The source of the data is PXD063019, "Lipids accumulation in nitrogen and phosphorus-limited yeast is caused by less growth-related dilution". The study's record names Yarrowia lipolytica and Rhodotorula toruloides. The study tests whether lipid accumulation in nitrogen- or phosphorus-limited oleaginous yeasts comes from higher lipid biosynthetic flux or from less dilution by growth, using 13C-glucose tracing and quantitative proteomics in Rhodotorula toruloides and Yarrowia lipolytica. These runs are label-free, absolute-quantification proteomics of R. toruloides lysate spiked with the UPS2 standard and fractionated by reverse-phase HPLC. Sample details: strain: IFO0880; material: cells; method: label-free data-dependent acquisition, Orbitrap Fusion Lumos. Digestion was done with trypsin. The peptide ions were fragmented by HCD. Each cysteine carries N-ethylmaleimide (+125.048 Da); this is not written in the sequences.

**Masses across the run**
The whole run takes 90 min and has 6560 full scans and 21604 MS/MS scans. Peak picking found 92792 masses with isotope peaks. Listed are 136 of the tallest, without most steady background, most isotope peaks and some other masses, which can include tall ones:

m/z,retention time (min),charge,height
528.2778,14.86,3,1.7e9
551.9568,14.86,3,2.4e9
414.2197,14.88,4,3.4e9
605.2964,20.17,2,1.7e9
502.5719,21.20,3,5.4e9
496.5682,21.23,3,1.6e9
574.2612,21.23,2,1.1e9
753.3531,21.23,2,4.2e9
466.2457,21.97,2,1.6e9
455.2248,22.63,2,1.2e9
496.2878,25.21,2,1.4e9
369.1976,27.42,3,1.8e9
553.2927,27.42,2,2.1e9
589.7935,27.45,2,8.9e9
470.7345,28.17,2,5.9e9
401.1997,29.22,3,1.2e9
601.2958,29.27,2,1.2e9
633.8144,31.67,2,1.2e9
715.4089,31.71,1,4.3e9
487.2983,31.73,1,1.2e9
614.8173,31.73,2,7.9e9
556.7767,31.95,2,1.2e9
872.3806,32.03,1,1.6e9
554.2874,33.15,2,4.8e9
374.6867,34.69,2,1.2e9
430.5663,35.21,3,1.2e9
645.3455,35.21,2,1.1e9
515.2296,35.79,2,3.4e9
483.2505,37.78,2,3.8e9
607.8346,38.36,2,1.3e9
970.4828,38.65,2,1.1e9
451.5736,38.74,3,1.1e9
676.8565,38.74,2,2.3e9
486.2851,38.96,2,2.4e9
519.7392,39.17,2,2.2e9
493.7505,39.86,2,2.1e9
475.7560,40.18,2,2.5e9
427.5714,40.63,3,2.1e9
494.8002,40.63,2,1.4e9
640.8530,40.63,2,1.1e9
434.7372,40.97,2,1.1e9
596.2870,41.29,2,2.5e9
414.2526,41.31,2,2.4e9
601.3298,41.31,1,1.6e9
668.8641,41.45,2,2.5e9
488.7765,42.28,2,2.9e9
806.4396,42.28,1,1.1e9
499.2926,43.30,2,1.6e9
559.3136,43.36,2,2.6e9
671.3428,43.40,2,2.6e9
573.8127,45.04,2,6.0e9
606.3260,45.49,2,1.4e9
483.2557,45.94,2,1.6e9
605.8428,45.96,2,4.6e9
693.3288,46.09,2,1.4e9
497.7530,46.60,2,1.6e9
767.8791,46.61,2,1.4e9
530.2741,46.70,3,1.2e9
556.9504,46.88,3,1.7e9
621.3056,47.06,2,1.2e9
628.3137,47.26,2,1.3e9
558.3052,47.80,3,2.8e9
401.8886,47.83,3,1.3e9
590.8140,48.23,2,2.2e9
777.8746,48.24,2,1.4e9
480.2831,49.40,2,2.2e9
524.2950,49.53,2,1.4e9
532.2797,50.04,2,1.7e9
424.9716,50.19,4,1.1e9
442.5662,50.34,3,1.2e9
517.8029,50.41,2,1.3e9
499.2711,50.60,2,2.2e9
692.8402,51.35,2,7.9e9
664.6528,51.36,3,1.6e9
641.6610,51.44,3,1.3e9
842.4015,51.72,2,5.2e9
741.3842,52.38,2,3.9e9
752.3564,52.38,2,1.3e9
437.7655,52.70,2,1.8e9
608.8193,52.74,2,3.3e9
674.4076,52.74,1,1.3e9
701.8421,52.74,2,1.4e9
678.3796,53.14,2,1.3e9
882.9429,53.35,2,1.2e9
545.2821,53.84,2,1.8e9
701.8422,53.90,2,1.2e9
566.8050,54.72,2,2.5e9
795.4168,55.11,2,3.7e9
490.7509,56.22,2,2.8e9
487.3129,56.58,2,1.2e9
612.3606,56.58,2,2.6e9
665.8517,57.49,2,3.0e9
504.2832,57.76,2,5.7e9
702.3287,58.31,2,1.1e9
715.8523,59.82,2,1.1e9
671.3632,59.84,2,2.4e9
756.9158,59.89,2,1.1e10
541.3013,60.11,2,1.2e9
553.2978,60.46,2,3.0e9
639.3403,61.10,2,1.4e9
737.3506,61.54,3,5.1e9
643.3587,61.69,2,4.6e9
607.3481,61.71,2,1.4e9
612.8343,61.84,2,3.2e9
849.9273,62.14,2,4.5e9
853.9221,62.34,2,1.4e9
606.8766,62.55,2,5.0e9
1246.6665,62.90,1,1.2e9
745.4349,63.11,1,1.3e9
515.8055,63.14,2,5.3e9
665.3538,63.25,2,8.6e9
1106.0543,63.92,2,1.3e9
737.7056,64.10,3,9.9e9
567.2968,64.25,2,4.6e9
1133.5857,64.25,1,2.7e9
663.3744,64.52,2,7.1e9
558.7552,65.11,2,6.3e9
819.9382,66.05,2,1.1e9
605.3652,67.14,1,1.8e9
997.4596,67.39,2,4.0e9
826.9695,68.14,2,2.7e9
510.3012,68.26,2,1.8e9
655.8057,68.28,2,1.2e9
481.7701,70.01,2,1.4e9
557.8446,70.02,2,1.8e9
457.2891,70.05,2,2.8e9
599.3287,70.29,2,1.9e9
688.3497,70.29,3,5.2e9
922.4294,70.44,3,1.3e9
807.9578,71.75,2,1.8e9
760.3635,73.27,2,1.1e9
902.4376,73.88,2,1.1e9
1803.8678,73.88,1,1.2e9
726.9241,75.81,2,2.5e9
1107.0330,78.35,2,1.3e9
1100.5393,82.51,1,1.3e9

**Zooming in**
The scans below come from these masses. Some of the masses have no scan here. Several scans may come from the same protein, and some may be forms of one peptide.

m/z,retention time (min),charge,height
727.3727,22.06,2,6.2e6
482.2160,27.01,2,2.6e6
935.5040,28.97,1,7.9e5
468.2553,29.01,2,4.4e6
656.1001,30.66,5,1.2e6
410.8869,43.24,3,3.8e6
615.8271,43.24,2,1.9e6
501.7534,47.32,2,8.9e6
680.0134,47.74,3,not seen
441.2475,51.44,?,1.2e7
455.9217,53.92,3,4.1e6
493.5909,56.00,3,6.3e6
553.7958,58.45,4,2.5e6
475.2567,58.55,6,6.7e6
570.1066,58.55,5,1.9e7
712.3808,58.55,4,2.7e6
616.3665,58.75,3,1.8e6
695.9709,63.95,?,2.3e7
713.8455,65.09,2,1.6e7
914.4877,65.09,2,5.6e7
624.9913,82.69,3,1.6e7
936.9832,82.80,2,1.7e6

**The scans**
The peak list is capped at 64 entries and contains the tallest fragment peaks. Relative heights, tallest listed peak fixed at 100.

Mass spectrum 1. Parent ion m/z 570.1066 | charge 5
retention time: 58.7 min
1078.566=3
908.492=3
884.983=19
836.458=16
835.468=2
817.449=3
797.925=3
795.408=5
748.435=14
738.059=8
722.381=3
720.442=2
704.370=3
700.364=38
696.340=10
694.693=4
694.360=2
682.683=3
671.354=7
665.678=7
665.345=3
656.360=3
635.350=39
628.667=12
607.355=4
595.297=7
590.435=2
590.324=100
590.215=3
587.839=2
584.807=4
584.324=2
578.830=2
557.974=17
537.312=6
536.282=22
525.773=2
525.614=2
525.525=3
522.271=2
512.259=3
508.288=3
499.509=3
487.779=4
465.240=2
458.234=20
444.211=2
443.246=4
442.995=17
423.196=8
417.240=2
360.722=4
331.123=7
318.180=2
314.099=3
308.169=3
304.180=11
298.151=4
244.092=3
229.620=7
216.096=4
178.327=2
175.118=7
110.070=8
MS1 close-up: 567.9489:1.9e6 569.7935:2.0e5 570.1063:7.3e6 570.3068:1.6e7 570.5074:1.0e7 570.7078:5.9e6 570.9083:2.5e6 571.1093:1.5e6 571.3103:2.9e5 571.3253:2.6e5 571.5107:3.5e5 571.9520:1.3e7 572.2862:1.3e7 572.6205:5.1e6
Assignments: y15+++ (590.324), b6 (635.350), y18+++ (700.364), b5 (536.282), y4 (458.234), y15++ (884.983), y14+++ (557.974), y14++ (836.458), b7 (748.435), y16+++ (628.667), y6 (696.340), b4 (423.196), immonium H (110.070), y19+++ (738.059), y4++ (229.620), y1 (175.118), int. SQD (331.123), y17+++ (671.354), y5 (595.297), y7 (795.408), int. SQ (216.096), a6 (607.355), y5++ (298.151), y10++ (584.807), a5 (508.288), int. QD (244.092), b8-H2O (817.449), y8 (908.492), b3 (308.169), b8 (835.468), a7 (720.442), b6++ (318.180), int. ISQD (444.211)
Sequence: GLHDIVISQDPPHRLPYLVTHPADR
Chance of being right: 99%
Next best: none in contention
From: Acetyl-CoA hydrolase (AAT19DRAFT_13797, A0A2T0A9S8)

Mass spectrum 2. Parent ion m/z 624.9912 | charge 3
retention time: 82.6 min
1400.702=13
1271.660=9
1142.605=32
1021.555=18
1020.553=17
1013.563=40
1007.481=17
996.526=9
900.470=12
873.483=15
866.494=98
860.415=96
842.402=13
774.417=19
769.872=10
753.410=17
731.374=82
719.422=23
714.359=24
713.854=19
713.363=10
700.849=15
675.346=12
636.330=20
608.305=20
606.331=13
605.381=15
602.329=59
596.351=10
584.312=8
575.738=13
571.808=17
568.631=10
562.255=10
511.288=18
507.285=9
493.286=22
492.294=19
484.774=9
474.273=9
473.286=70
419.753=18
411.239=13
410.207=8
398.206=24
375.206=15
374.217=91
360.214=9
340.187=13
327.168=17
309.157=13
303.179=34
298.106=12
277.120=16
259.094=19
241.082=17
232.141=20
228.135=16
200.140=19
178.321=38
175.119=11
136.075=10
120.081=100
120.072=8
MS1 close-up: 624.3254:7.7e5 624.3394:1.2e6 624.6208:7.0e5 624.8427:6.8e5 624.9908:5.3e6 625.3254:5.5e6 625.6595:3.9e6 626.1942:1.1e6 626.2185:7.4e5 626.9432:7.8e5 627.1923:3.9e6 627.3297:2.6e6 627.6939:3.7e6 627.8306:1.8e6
Assignments: immonium F (120.081), b8 (866.494), y8 (860.415), y4 (374.217), y7 (731.374), y5 (473.286), y6 (602.329), b9 (1013.563), y3 (303.179), b10 (1142.605), b7 (719.422), y2 (232.141), b11++ (636.330), int. EE (259.094), int. IN-CO (200.140), b5 (492.294), int. EE-H2O (241.082), y9 (1007.481), b10++ (571.808), int. IN (228.135), int. FE (277.120), int. INF (375.206), b12++ (700.849), b6 (605.381), b12 (1400.702), y8-H2O (842.402), y1 (175.119), y7-H2O (713.363), b11 (1271.660), b7++ (360.214), b9++ (507.285), b9-NH3 (996.526), y6-H2O (584.312)
Sequence: IAGHLINFFEEEVAAGR
Chance of being right: 99%
Next best: none in contention
From: Acetyl-CoA hydrolase (AAT19DRAFT_13797, A0A2T0A9S8)

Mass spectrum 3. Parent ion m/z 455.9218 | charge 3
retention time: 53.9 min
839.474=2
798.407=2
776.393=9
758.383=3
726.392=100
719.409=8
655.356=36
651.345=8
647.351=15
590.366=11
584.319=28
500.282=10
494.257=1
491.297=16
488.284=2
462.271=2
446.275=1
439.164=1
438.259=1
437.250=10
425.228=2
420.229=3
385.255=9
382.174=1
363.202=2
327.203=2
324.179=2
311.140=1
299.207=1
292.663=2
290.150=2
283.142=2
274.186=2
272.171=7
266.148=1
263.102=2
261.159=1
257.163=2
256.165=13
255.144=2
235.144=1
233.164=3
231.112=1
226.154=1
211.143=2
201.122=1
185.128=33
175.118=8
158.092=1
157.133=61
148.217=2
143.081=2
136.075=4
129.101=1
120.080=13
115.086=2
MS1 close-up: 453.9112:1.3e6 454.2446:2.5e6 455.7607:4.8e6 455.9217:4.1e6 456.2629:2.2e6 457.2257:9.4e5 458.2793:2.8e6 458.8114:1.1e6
Assignments: b5 (491.297), y5 (647.351), immonium F (120.080), b6 (590.366), y4 (500.282), y3 (385.255), y6 (776.393), y1 (175.118), b7 (719.409), y2 (272.171), y6-H2O (758.383), y2-NH3 (255.144), int. PPPA (363.202), y5++ (324.179), b8-NH3++ (425.228), int. PPPAV (462.271), b2 (226.154), int. PPA (266.148), y1-NH3 (158.092), int. PPAVE (494.257)
Sequence: KPPPAVEFDLPR
Chance of being right: 99%
Next best: none in contention
From: Mitochondrial DNA polymerase catalytic subunit (FGENESH: predicted gene_3.248, A0A0K3CFF8)

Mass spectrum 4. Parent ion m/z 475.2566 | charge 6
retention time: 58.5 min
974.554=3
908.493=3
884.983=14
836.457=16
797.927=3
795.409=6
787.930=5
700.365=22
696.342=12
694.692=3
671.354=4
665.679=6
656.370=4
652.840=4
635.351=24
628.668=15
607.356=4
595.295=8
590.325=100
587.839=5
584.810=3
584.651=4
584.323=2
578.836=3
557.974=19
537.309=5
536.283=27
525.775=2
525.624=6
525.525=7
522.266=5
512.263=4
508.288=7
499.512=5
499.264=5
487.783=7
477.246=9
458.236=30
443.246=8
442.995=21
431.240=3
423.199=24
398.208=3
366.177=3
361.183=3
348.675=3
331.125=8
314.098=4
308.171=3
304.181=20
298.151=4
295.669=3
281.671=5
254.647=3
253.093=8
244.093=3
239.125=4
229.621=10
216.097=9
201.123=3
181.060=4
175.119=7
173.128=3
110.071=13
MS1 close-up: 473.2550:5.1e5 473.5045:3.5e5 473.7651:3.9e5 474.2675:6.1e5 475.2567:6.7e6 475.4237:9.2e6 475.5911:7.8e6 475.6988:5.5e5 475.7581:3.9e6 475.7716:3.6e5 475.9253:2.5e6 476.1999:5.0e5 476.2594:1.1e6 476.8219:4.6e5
The same neutral mass as scan 1, in a different charge state and at about the same time. Shared peaks include that scan's y10++, y14++, y14+++, y15++, y15+++, y16+++, y17+++ and y18+++.
Assignments: y15+++ (590.325), y4 (458.236), b5 (536.283), b6 (635.351), b4 (423.199), y18+++ (700.365), y14+++ (557.974), y14++ (836.457), y16+++ (628.668), y15++ (884.983), immonium H (110.071), y6 (696.342), y4++ (229.621), int. SQ (216.097), y5 (595.295), int. HD (253.093), int. SQD (331.125), y1 (175.119), a5 (508.288), y7 (795.409), y13+++ (525.624), y13++ (787.930), y5++ (298.151), y17+++ (671.354), a6 (607.356), int. QD (244.093), int. IS-CO (173.128), b3 (308.171), y3 (361.183), y6++ (348.675), y8 (908.493), int. LHD (366.177), y7++ (398.208), y10++ (584.810), int. IS (201.123)
Sequence: GLHDIVISQDPPHRLPYLVTHPADR
Chance of being right: 99%
Next best: none in contention
From: Acetyl-CoA hydrolase (AAT19DRAFT_13797, A0A2T0A9S8)

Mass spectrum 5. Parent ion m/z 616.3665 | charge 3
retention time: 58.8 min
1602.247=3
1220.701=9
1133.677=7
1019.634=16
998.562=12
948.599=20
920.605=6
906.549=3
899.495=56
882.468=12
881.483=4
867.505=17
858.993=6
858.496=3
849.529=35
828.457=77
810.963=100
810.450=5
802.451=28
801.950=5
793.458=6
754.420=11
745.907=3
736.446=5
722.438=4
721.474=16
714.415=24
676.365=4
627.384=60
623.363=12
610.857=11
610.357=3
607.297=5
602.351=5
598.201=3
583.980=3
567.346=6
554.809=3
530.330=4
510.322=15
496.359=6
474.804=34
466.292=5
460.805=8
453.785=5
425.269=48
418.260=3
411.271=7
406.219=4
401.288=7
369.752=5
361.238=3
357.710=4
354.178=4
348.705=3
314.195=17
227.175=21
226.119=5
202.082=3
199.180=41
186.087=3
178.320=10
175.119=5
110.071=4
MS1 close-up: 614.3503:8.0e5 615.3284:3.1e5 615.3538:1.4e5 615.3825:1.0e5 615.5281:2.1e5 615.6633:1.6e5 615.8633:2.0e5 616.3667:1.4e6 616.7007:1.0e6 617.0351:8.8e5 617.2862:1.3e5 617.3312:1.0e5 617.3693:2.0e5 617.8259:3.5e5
Assignments: y14++ (810.963), y7 (828.457), y5 (627.384), y8 (899.495), b7++ (425.269), a2 (199.180), b7 (849.529), b8++ (474.804), y14-NH3++ (802.451), y6 (714.415), b2 (227.175), b8 (948.599), y5++ (314.195), y15++ (867.505), b9 (1019.634), b6 (721.474), b9++ (510.322), y9 (998.562), y8-NH3 (882.468), y13++ (754.420), b11++ (610.857), b11 (1220.701), b10 (1133.677), y3 (401.288), a8 (920.605), b10++ (567.346), b4 (496.359), y15-NH3++ (858.993), y7-H2O (810.450), y1 (175.119), y14-H2O++ (801.950), int. PQ (226.119), b8-NH3++ (466.292), b11-NH3++ (602.351), y12++ (676.365), int. PQQ (354.178), y7-NH3++ (406.219), y6++ (357.710), y8-H2O (881.483), y4 (530.330), y6-H2O++ (348.705), int. NS (202.082), p-H2O+++ (610.357), y10-H2O++ (554.809), b6++ (361.238), y15-H2O++ (858.496), int. AN (186.087), y13-NH3++ (745.907)
Sequence: LLLRPQQVANSPEIIR
Chance of being right: 99%
Next best: none in contention
From: Acetyl-CoA hydrolase (AAT19DRAFT_13797, A0A2T0A9S8)

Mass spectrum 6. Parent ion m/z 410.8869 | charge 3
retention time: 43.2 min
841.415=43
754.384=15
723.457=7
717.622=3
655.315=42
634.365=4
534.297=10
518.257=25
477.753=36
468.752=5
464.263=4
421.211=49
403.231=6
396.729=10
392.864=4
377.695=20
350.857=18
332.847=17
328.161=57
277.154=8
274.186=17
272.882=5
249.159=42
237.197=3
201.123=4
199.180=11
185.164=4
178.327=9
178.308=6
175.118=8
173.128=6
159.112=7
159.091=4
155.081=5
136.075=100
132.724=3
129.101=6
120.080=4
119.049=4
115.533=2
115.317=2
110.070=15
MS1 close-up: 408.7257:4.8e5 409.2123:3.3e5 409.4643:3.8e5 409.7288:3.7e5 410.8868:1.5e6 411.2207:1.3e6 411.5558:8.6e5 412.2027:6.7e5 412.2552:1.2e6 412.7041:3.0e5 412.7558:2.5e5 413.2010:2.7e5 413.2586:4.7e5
Assignments: immonium Y (136.075), y5++ (328.161), y7++ (421.211), y7 (841.415), y5 (655.315), a2 (249.159), y8++ (477.753), y4 (518.257), y6++ (377.695), y2 (274.186), immonium H (110.070), y6 (754.384), y9++ (534.297), b2 (277.154), y1 (175.118), y3 (403.231), int. IS-CO (173.128), y8-H2O++ (468.752), int. IS (201.123)
Sequence: YLISVHDEVR
Chance of being right: 99%
Next best: none in contention
From: Mitochondrial DNA polymerase catalytic subunit (FGENESH: predicted gene_3.248, A0A0K3CFF8)

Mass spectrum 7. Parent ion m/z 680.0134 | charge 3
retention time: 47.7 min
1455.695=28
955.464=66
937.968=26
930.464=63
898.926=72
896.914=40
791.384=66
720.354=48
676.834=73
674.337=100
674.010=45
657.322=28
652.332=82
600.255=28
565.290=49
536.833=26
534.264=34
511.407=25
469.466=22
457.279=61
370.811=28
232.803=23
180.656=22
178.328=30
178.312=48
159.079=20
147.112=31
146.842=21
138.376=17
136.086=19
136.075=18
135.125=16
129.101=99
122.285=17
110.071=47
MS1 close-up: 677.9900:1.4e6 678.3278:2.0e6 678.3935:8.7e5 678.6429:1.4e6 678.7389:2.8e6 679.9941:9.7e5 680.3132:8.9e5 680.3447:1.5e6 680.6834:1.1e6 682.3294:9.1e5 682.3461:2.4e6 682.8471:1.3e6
Assignments: p-NH3+++ (674.337), y1-H2O (129.101), y12++ (676.834), y16++ (898.926), b14++ (791.384), y17++ (955.464), y8 (930.464), y4 (457.279), y13++ (720.354), immonium H (110.071), p-H2O+++ (674.010), b16++ (896.914), y9++ (534.264), y1 (147.112), b17-NH3++ (937.968)
Sequence: KLEDLSPSTHNMEVPNVK
Chance of being right: 99%
Next best: none in contention
From: Eukaryotic translation initiation factor 5A (B0I71DRAFT_147994, A0A1D8NA15, Yarrowia lipolytica)

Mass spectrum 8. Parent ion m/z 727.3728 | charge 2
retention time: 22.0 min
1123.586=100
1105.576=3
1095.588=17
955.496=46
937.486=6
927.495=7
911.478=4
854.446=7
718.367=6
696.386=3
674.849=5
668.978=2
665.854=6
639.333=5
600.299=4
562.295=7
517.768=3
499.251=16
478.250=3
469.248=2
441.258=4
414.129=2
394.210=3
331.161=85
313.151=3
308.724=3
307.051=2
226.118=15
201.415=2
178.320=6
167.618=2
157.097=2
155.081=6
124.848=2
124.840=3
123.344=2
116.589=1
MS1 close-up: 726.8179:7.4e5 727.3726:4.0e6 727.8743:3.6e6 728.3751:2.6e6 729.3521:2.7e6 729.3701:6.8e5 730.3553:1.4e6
Assignments: b12 (1123.586), y4 (331.161), b10 (955.496), a12 (1095.588), y6 (499.251), int. QP (226.118), b9 (854.446), a10 (927.495), b12++ (562.295), b10-H2O (937.486), int. PG (155.081), p-H2O++ (718.367), b15++ (674.849), b14++ (639.333), y7 (600.299), b4 (441.258), b10++ (478.250), y4-H2O (313.151), int. PAPGA (394.210), b12-H2O (1105.576), b11-H2O++ (517.768), b10-H2O++ (469.248), b2 (157.097)
Sequence: VGRQPSASATPAPGAS
Chance of being right: 99%
Next best: none in contention
From: non-specific serine/threonine protein kinase (FGENESH: predicted gene_7.315, A0A0K3CEC0)

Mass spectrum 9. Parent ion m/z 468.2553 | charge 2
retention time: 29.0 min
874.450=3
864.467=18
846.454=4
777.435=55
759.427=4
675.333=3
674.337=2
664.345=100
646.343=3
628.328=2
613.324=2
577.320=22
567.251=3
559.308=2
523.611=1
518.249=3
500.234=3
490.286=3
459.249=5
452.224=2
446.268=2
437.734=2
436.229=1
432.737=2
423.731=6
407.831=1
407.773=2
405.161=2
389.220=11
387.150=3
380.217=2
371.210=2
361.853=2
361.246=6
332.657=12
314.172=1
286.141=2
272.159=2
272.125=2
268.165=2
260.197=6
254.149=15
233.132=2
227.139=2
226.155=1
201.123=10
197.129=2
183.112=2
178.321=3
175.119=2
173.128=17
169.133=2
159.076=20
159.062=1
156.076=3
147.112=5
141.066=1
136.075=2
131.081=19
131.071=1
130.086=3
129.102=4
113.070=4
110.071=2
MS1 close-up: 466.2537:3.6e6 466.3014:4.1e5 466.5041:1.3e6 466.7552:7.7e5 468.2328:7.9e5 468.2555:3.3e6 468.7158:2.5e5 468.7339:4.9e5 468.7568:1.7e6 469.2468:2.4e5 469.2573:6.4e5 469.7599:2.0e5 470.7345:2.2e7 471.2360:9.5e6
Assignments: y6 (664.345), y7 (777.435), y5 (577.320), b2 (159.076), a2 (131.081), y8 (864.467), int. SL-CO (173.128), b3-H2O (254.149), y7++ (389.220), int. SL (201.123), y2 (260.197), y3 (361.246), y8-H2O++ (423.731), y1 (147.112), p-H2O++ (459.249), y8-H2O (846.454), y1-H2O (129.102), y7-H2O (759.427), y4 (490.286), y6-H2O (646.343), y1-NH3 (130.086), int. SSET (405.161), b3 (272.159), int. SL-H2O (183.112), y5-H2O (559.308), y7-H2O++ (380.217), y8++ (432.737), b2-H2O (141.066)
Sequence: ASLSSETLK
Chance of being right: 99%
Next best: none in contention
From: pH-response regulator protein palC (FGENESH: predicted gene_18.40, A0A0K3CRA0)

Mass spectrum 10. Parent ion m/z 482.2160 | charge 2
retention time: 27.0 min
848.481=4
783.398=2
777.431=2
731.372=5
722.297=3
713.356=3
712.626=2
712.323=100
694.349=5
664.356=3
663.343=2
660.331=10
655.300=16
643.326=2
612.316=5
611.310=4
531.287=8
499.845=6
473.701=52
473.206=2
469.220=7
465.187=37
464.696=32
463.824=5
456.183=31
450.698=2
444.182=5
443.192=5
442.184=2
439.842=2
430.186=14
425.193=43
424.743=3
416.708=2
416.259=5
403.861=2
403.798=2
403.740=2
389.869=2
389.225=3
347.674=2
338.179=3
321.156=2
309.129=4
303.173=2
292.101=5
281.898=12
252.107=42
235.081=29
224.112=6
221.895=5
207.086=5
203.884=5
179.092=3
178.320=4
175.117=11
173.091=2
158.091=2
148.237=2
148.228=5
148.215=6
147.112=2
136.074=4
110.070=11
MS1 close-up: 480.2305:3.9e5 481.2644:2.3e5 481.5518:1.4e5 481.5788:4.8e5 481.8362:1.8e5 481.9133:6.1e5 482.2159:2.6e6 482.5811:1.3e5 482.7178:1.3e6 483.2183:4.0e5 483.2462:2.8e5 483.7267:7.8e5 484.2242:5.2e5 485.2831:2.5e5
Assignments: y5 (712.323), p-NH3++ (473.701), y6++ (425.193), b2 (252.107), b2-NH3 (235.081), y4 (655.300), immonium H (110.070), y1 (175.117), y3 (469.220), a2 (224.112), b3-NH3 (292.101), b3 (309.129), immonium Y (136.074), y2 (338.179), y2-NH3 (321.156), y1-NH3 (158.091), p-H2O++ (473.206)
Sequence: NHGWMYR
Chance of being right: 99%
Next best: none in contention
From: Mitochondrial DNA polymerase catalytic subunit (FGENESH: predicted gene_3.248, A0A0K3CFF8)

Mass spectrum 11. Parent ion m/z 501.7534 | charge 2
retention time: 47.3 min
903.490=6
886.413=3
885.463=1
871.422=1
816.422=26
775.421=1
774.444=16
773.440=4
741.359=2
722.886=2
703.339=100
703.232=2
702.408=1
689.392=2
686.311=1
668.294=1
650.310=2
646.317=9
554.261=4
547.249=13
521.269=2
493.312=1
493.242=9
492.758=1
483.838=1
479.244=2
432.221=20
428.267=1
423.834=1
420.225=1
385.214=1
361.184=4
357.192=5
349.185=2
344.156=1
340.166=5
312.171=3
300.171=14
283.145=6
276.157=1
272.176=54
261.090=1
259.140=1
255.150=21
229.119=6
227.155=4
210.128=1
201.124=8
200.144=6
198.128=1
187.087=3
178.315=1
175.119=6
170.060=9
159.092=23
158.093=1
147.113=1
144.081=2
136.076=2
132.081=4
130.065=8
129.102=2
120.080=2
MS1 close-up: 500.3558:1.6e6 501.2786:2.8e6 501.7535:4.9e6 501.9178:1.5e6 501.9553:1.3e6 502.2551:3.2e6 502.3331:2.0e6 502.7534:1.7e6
Assignments: y7 (703.339), a2 (272.176), y8 (816.422), immonium W (159.092), y4 (432.221), b2 (300.171), y5 (547.249), y6 (646.317), p-NH3++ (493.242), y1 (175.119), b3 (357.192), y3 (361.184), y1-NH3 (158.093), y3-NH3 (344.156), y7-NH3 (686.311)
Sequence: WLGVDAGER
Chance of being right: 99%
Next best: none in contention
From: pH-response regulator protein palC (FGENESH: predicted gene_18.40, A0A0K3CRA0)

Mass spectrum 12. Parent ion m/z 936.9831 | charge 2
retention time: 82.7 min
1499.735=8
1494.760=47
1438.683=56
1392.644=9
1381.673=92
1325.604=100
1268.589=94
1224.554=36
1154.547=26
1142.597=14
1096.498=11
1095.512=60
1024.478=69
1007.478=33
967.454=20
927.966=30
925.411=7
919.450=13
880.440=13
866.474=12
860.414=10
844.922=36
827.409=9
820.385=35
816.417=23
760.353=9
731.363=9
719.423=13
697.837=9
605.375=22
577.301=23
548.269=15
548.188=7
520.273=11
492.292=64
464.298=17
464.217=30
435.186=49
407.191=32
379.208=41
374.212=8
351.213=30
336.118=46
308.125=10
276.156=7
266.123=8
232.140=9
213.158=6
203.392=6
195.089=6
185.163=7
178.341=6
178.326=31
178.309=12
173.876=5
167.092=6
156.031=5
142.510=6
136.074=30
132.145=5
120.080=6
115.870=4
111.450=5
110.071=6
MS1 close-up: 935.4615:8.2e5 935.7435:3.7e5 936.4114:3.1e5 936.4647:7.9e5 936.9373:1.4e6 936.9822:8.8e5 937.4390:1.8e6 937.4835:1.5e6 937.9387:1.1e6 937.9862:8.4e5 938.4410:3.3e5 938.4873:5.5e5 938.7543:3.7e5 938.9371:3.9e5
Same neutral mass as scan 2, in a different charge state and at about the same time. Shared peaks include scan 2's b6, b7, b10, y2, y4, y7, y8 and y9.
Assignments: y11 (1268.589), y12 (1381.673), b5 (492.292), y13 (1494.760), b4 (379.208), y15++ (844.922), y9 (1007.478), a4 (351.213), y10 (1154.547), y14++ (816.417), b6 (605.375), a5 (464.298), b10 (1142.597), y16++ (880.440), b7 (719.423), y8 (860.414), y2 (232.140), y7 (731.363), y4 (374.212), int. AGH (266.123), int. GH (195.089), immonium F (120.080), immonium H (110.071), int. GH-CO (167.092)
Sequence: IAGHLINFFEEEVAAGR
Chance of being right: 99%
Next best: none in contention
From: Acetyl-CoA hydrolase (AAT19DRAFT_13797, A0A2T0A9S8)

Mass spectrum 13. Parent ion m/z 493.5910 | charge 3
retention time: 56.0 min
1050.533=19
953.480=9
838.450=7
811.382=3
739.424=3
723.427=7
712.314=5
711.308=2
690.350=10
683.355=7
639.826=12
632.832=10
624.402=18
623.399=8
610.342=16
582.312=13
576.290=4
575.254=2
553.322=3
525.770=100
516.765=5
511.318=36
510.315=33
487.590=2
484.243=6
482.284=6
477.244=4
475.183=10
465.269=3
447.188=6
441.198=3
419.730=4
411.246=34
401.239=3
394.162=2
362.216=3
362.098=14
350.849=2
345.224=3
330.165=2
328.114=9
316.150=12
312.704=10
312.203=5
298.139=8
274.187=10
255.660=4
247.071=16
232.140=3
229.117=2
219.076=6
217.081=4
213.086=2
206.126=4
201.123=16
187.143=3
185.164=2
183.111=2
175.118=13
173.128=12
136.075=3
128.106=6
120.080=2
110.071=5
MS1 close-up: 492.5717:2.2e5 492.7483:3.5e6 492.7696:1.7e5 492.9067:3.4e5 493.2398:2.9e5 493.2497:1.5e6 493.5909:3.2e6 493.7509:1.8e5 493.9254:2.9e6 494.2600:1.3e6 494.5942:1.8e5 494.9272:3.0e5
Assignments: y10++ (525.770), y10 (1050.533), b2 (201.123), y6 (610.342), y1 (175.118), y11++ (582.312), y12++ (639.826), a2 (173.128), b3 (316.150), y13++ (690.350), y9 (953.480), int. PDD (328.114), b3-H2O (298.139), y8 (838.450), y7 (723.427), y4 (482.284), y10-H2O++ (516.765), immonium H (110.071), y8++ (419.730), y9++ (477.244), int. TD (217.081), y2 (232.140), y7++ (362.216), y3 (345.224), y5 (553.322), int. DLPD (441.198), b2-H2O (183.111), p-H2O+++ (487.590), int. PD (213.086), int. DL (229.117), int. TDL (330.165)
Sequence: VTDLPDDLGAHLGR
Chance of being right: 99%
Next best: none in contention
From: BY PROTMAP: gi|472586618|gb|EMS24137.1| histidine triad nucleotide binding protein [Rhodosporidium toruloides NP11] gi|647398027|emb|CDR41591.1| RHTO0S06e03290g1_1 [Rhodosporidium toruloides] (FGENESH: predicted gene_3.313, A0A0K3CFM1)

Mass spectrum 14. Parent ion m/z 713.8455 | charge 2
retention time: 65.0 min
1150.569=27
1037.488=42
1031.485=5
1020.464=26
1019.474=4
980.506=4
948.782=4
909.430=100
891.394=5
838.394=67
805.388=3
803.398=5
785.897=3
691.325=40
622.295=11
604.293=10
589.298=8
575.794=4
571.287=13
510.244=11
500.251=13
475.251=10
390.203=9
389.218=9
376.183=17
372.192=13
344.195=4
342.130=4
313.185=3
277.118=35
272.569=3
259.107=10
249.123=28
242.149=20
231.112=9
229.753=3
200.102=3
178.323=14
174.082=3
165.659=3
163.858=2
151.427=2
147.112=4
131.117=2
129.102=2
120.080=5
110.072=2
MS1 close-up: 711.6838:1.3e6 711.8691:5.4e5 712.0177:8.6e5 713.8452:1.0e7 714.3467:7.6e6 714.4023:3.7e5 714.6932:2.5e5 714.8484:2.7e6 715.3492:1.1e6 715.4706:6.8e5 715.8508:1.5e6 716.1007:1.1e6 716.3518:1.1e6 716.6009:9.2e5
Assignments: y8 (909.430), y7 (838.394), y9 (1037.488), y6 (691.325), b2 (277.118), a2 (249.123), y10 (1150.569), y9-NH3 (1020.464), int. LQ (242.149), y3 (376.183), b3-H2O (372.192), b5-H2O (571.287), b4-H2O (500.251), y9-H2O++ (510.244), y4 (475.251), y5 (604.293), b2-H2O (259.107), int. FLQ (389.218), b3 (390.203), b5 (589.298), immonium F (120.080), y10++ (575.794), y9-H2O (1019.474), y1 (147.112), b7-H2O (805.388), int. LQA (313.185), int. QA (200.102), y1-H2O (129.102)
Sequence: EFLQAFSEVNDK
Chance of being right: 99%
Next best: none in contention
From: Conserved oligomeric Golgi complex subunit 6 (AAT19DRAFT_10846, A0A2S9ZY36)

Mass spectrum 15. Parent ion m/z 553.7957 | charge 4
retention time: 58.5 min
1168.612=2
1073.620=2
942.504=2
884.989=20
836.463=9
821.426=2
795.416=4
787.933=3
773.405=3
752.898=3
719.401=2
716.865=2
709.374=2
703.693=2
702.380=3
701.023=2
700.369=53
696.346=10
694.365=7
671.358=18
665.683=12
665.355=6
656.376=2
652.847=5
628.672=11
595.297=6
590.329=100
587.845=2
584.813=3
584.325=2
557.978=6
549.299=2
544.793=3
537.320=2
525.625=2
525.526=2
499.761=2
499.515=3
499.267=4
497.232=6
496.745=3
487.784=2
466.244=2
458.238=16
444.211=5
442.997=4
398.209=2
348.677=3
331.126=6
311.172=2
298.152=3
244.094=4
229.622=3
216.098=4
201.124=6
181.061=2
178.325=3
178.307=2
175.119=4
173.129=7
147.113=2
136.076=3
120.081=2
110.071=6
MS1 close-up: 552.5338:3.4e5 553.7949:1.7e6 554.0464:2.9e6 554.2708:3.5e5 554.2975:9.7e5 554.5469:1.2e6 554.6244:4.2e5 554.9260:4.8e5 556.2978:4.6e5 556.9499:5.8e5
Against scan 4, this peptide measures about 634.34 Da lighter. Recurring here: that scan's y13+++, y14++, y14+++, y15++, y15+++, y16+++, y17+++ and y18+++.
Assignments: y15+++ (590.329), y18+++ (700.369), y15++ (884.989), y17+++ (671.358), y4 (458.238), y16+++ (628.672), y6 (696.346), y14++ (836.463), a2 (173.129), b2 (201.124), y14+++ (557.978), int. SQD (331.126), y5 (595.297), immonium H (110.071), b4 (444.211), b11++ (652.847), y1 (175.119), int. SQ (216.098), y7 (795.416), int. QD (244.094), y10++ (584.813), y5++ (298.152), y4++ (229.622), y13++ (787.933), y6++ (348.677), immonium Y (136.076), y18++++ (525.526), y13+++ (525.625), y12++ (719.401), p-H2O++++ (549.299), y16++ (942.504), b3-H2O (311.172), y10 (1168.612), b8++ (466.244), y7++ (398.209)
Sequence: ISQDPPHRLPYLVTHPADR
Chance of being right: 99%
Next best: none in contention
From: Acetyl-CoA hydrolase (AAT19DRAFT_13797, A0A2T0A9S8)

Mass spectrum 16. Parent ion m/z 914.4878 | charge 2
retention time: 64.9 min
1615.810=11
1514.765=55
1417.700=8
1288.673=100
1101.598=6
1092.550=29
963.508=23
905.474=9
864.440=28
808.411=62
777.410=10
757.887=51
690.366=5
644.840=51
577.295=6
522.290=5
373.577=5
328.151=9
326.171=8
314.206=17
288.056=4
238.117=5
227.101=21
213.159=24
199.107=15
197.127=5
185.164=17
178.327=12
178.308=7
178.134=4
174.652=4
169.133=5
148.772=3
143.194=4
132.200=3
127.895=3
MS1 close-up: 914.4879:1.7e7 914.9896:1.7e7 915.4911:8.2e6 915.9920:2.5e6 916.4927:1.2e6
Assignments: y12 (1288.673), y15++ (808.411), y14 (1514.765), y14++ (757.887), y12++ (644.840), y10 (1092.550), y8 (864.440), b2 (213.159), y9 (963.508), int. PE (227.101), a2 (185.164), b3 (314.206), int. TP (199.107), y15 (1615.810), y7 (777.410), p-H2O++ (905.474), int. TPE (328.151), int. EPV (326.171), y13 (1417.700), y5 (577.295), int. PV (197.127), int. PV-CO (169.133), b5-H2O (522.290)
Sequence: IVTPEPVEVSSLTETAR
Chance of being right: 99%
Next best: none in contention
From: Deoxyuridine 5'-triphosphate nucleotidohydrolase (FGENESH: predicted gene_1.30, A0A0K3C3K0)

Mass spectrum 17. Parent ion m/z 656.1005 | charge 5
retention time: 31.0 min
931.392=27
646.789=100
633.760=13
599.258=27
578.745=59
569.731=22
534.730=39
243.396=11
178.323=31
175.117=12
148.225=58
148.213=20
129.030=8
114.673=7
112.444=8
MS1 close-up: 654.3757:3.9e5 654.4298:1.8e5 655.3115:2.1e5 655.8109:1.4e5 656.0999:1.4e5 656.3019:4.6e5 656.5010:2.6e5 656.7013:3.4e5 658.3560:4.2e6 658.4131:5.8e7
Assignments: no ion series assigned
Sequence: no reliable match

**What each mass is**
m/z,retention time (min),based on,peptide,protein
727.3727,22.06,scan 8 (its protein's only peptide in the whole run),VGRQPSASATPAPGAS,non-specific serine/threonine protein kinase (A0A0K3CEC0) (rests on one peptide)
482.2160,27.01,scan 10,NHGWMYR,Mitochondrial DNA polymerase catalytic subunit (A0A0K3CFF8)
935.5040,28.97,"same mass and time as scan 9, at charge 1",ASLSSETLK,pH-response regulator protein palC (A0A0K3CRA0)
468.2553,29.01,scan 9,ASLSSETLK,pH-response regulator protein palC (A0A0K3CRA0)
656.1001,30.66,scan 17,unknown,-
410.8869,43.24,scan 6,YLISVHDEVR,Mitochondrial DNA polymerase catalytic subunit (A0A0K3CFF8)
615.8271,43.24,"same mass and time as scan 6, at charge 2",YLISVHDEVR,Mitochondrial DNA polymerase catalytic subunit (A0A0K3CFF8)
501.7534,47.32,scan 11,WLGVDAGER,pH-response regulator protein palC (A0A0K3CRA0)
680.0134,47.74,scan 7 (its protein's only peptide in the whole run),KLEDLSPSTHNMEVPNVK,Eukaryotic translation initiation factor 5A (A0A1D8NA15) (rests on one peptide)
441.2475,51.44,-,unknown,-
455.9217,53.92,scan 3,KPPPAVEFDLPR,Mitochondrial DNA polymerase catalytic subunit (A0A0K3CFF8)
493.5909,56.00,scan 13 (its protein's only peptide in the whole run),VTDLPDDLGAHLGR,BY PROTMAP: gi|472586618|gb|EMS24137.1| histidine triad nucleotide binding protein [Rhodosporidium toruloides NP11] gi|647398027|emb|CDR41591.1| RHTO0S06e03290g1_1 [Rhodosporidium toruloides] (A0A0K3CFM1) (rests on one peptide)
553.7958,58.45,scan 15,ISQDPPHRLPYLVTHPADR,Acetyl-CoA hydrolase (A0A2T0A9S8)
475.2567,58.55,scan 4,GLHDIVISQDPPHRLPYLVTHPADR,Acetyl-CoA hydrolase (A0A2T0A9S8)
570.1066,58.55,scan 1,GLHDIVISQDPPHRLPYLVTHPADR,Acetyl-CoA hydrolase (A0A2T0A9S8)
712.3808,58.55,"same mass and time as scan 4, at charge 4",GLHDIVISQDPPHRLPYLVTHPADR,Acetyl-CoA hydrolase (A0A2T0A9S8)
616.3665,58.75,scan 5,LLLRPQQVANSPEIIR,Acetyl-CoA hydrolase (A0A2T0A9S8)
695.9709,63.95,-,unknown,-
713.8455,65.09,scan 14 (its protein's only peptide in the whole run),EFLQAFSEVNDK,Conserved oligomeric Golgi complex subunit 6 (A0A2S9ZY36) (rests on one peptide)
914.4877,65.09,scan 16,IVTPEPVEVSSLTETAR,Deoxyuridine 5'-triphosphate nucleotidohydrolase (A0A0K3C3K0)
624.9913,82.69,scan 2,IAGHLINFFEEEVAAGR,Acetyl-CoA hydrolase (A0A2T0A9S8)
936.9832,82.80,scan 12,IAGHLINFFEEEVAAGR,Acetyl-CoA hydrolase (A0A2T0A9S8)

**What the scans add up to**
- Scans 1, 2, 4, 5, 12 and 15: 4 peptides of Acetyl-CoA hydrolase (AAT19DRAFT_13797, A0A2T0A9S8). These scans cover residues 201-225, 263-279 and 359-374 of its 536 residues.
- Scans 3, 6 and 10: 3 peptides of Mitochondrial DNA polymerase catalytic subunit (FGENESH: predicted gene_3.248, A0A0K3CFF8). These scans cover residues 175-186, 913-919 and 1298-1307 of its 1522 residues.
- Scans 9 and 11: 2 peptides of pH-response regulator protein palC (FGENESH: predicted gene_18.40, A0A0K3CRA0). These scans cover residues 96-104 and 308-316 of its 474 residues.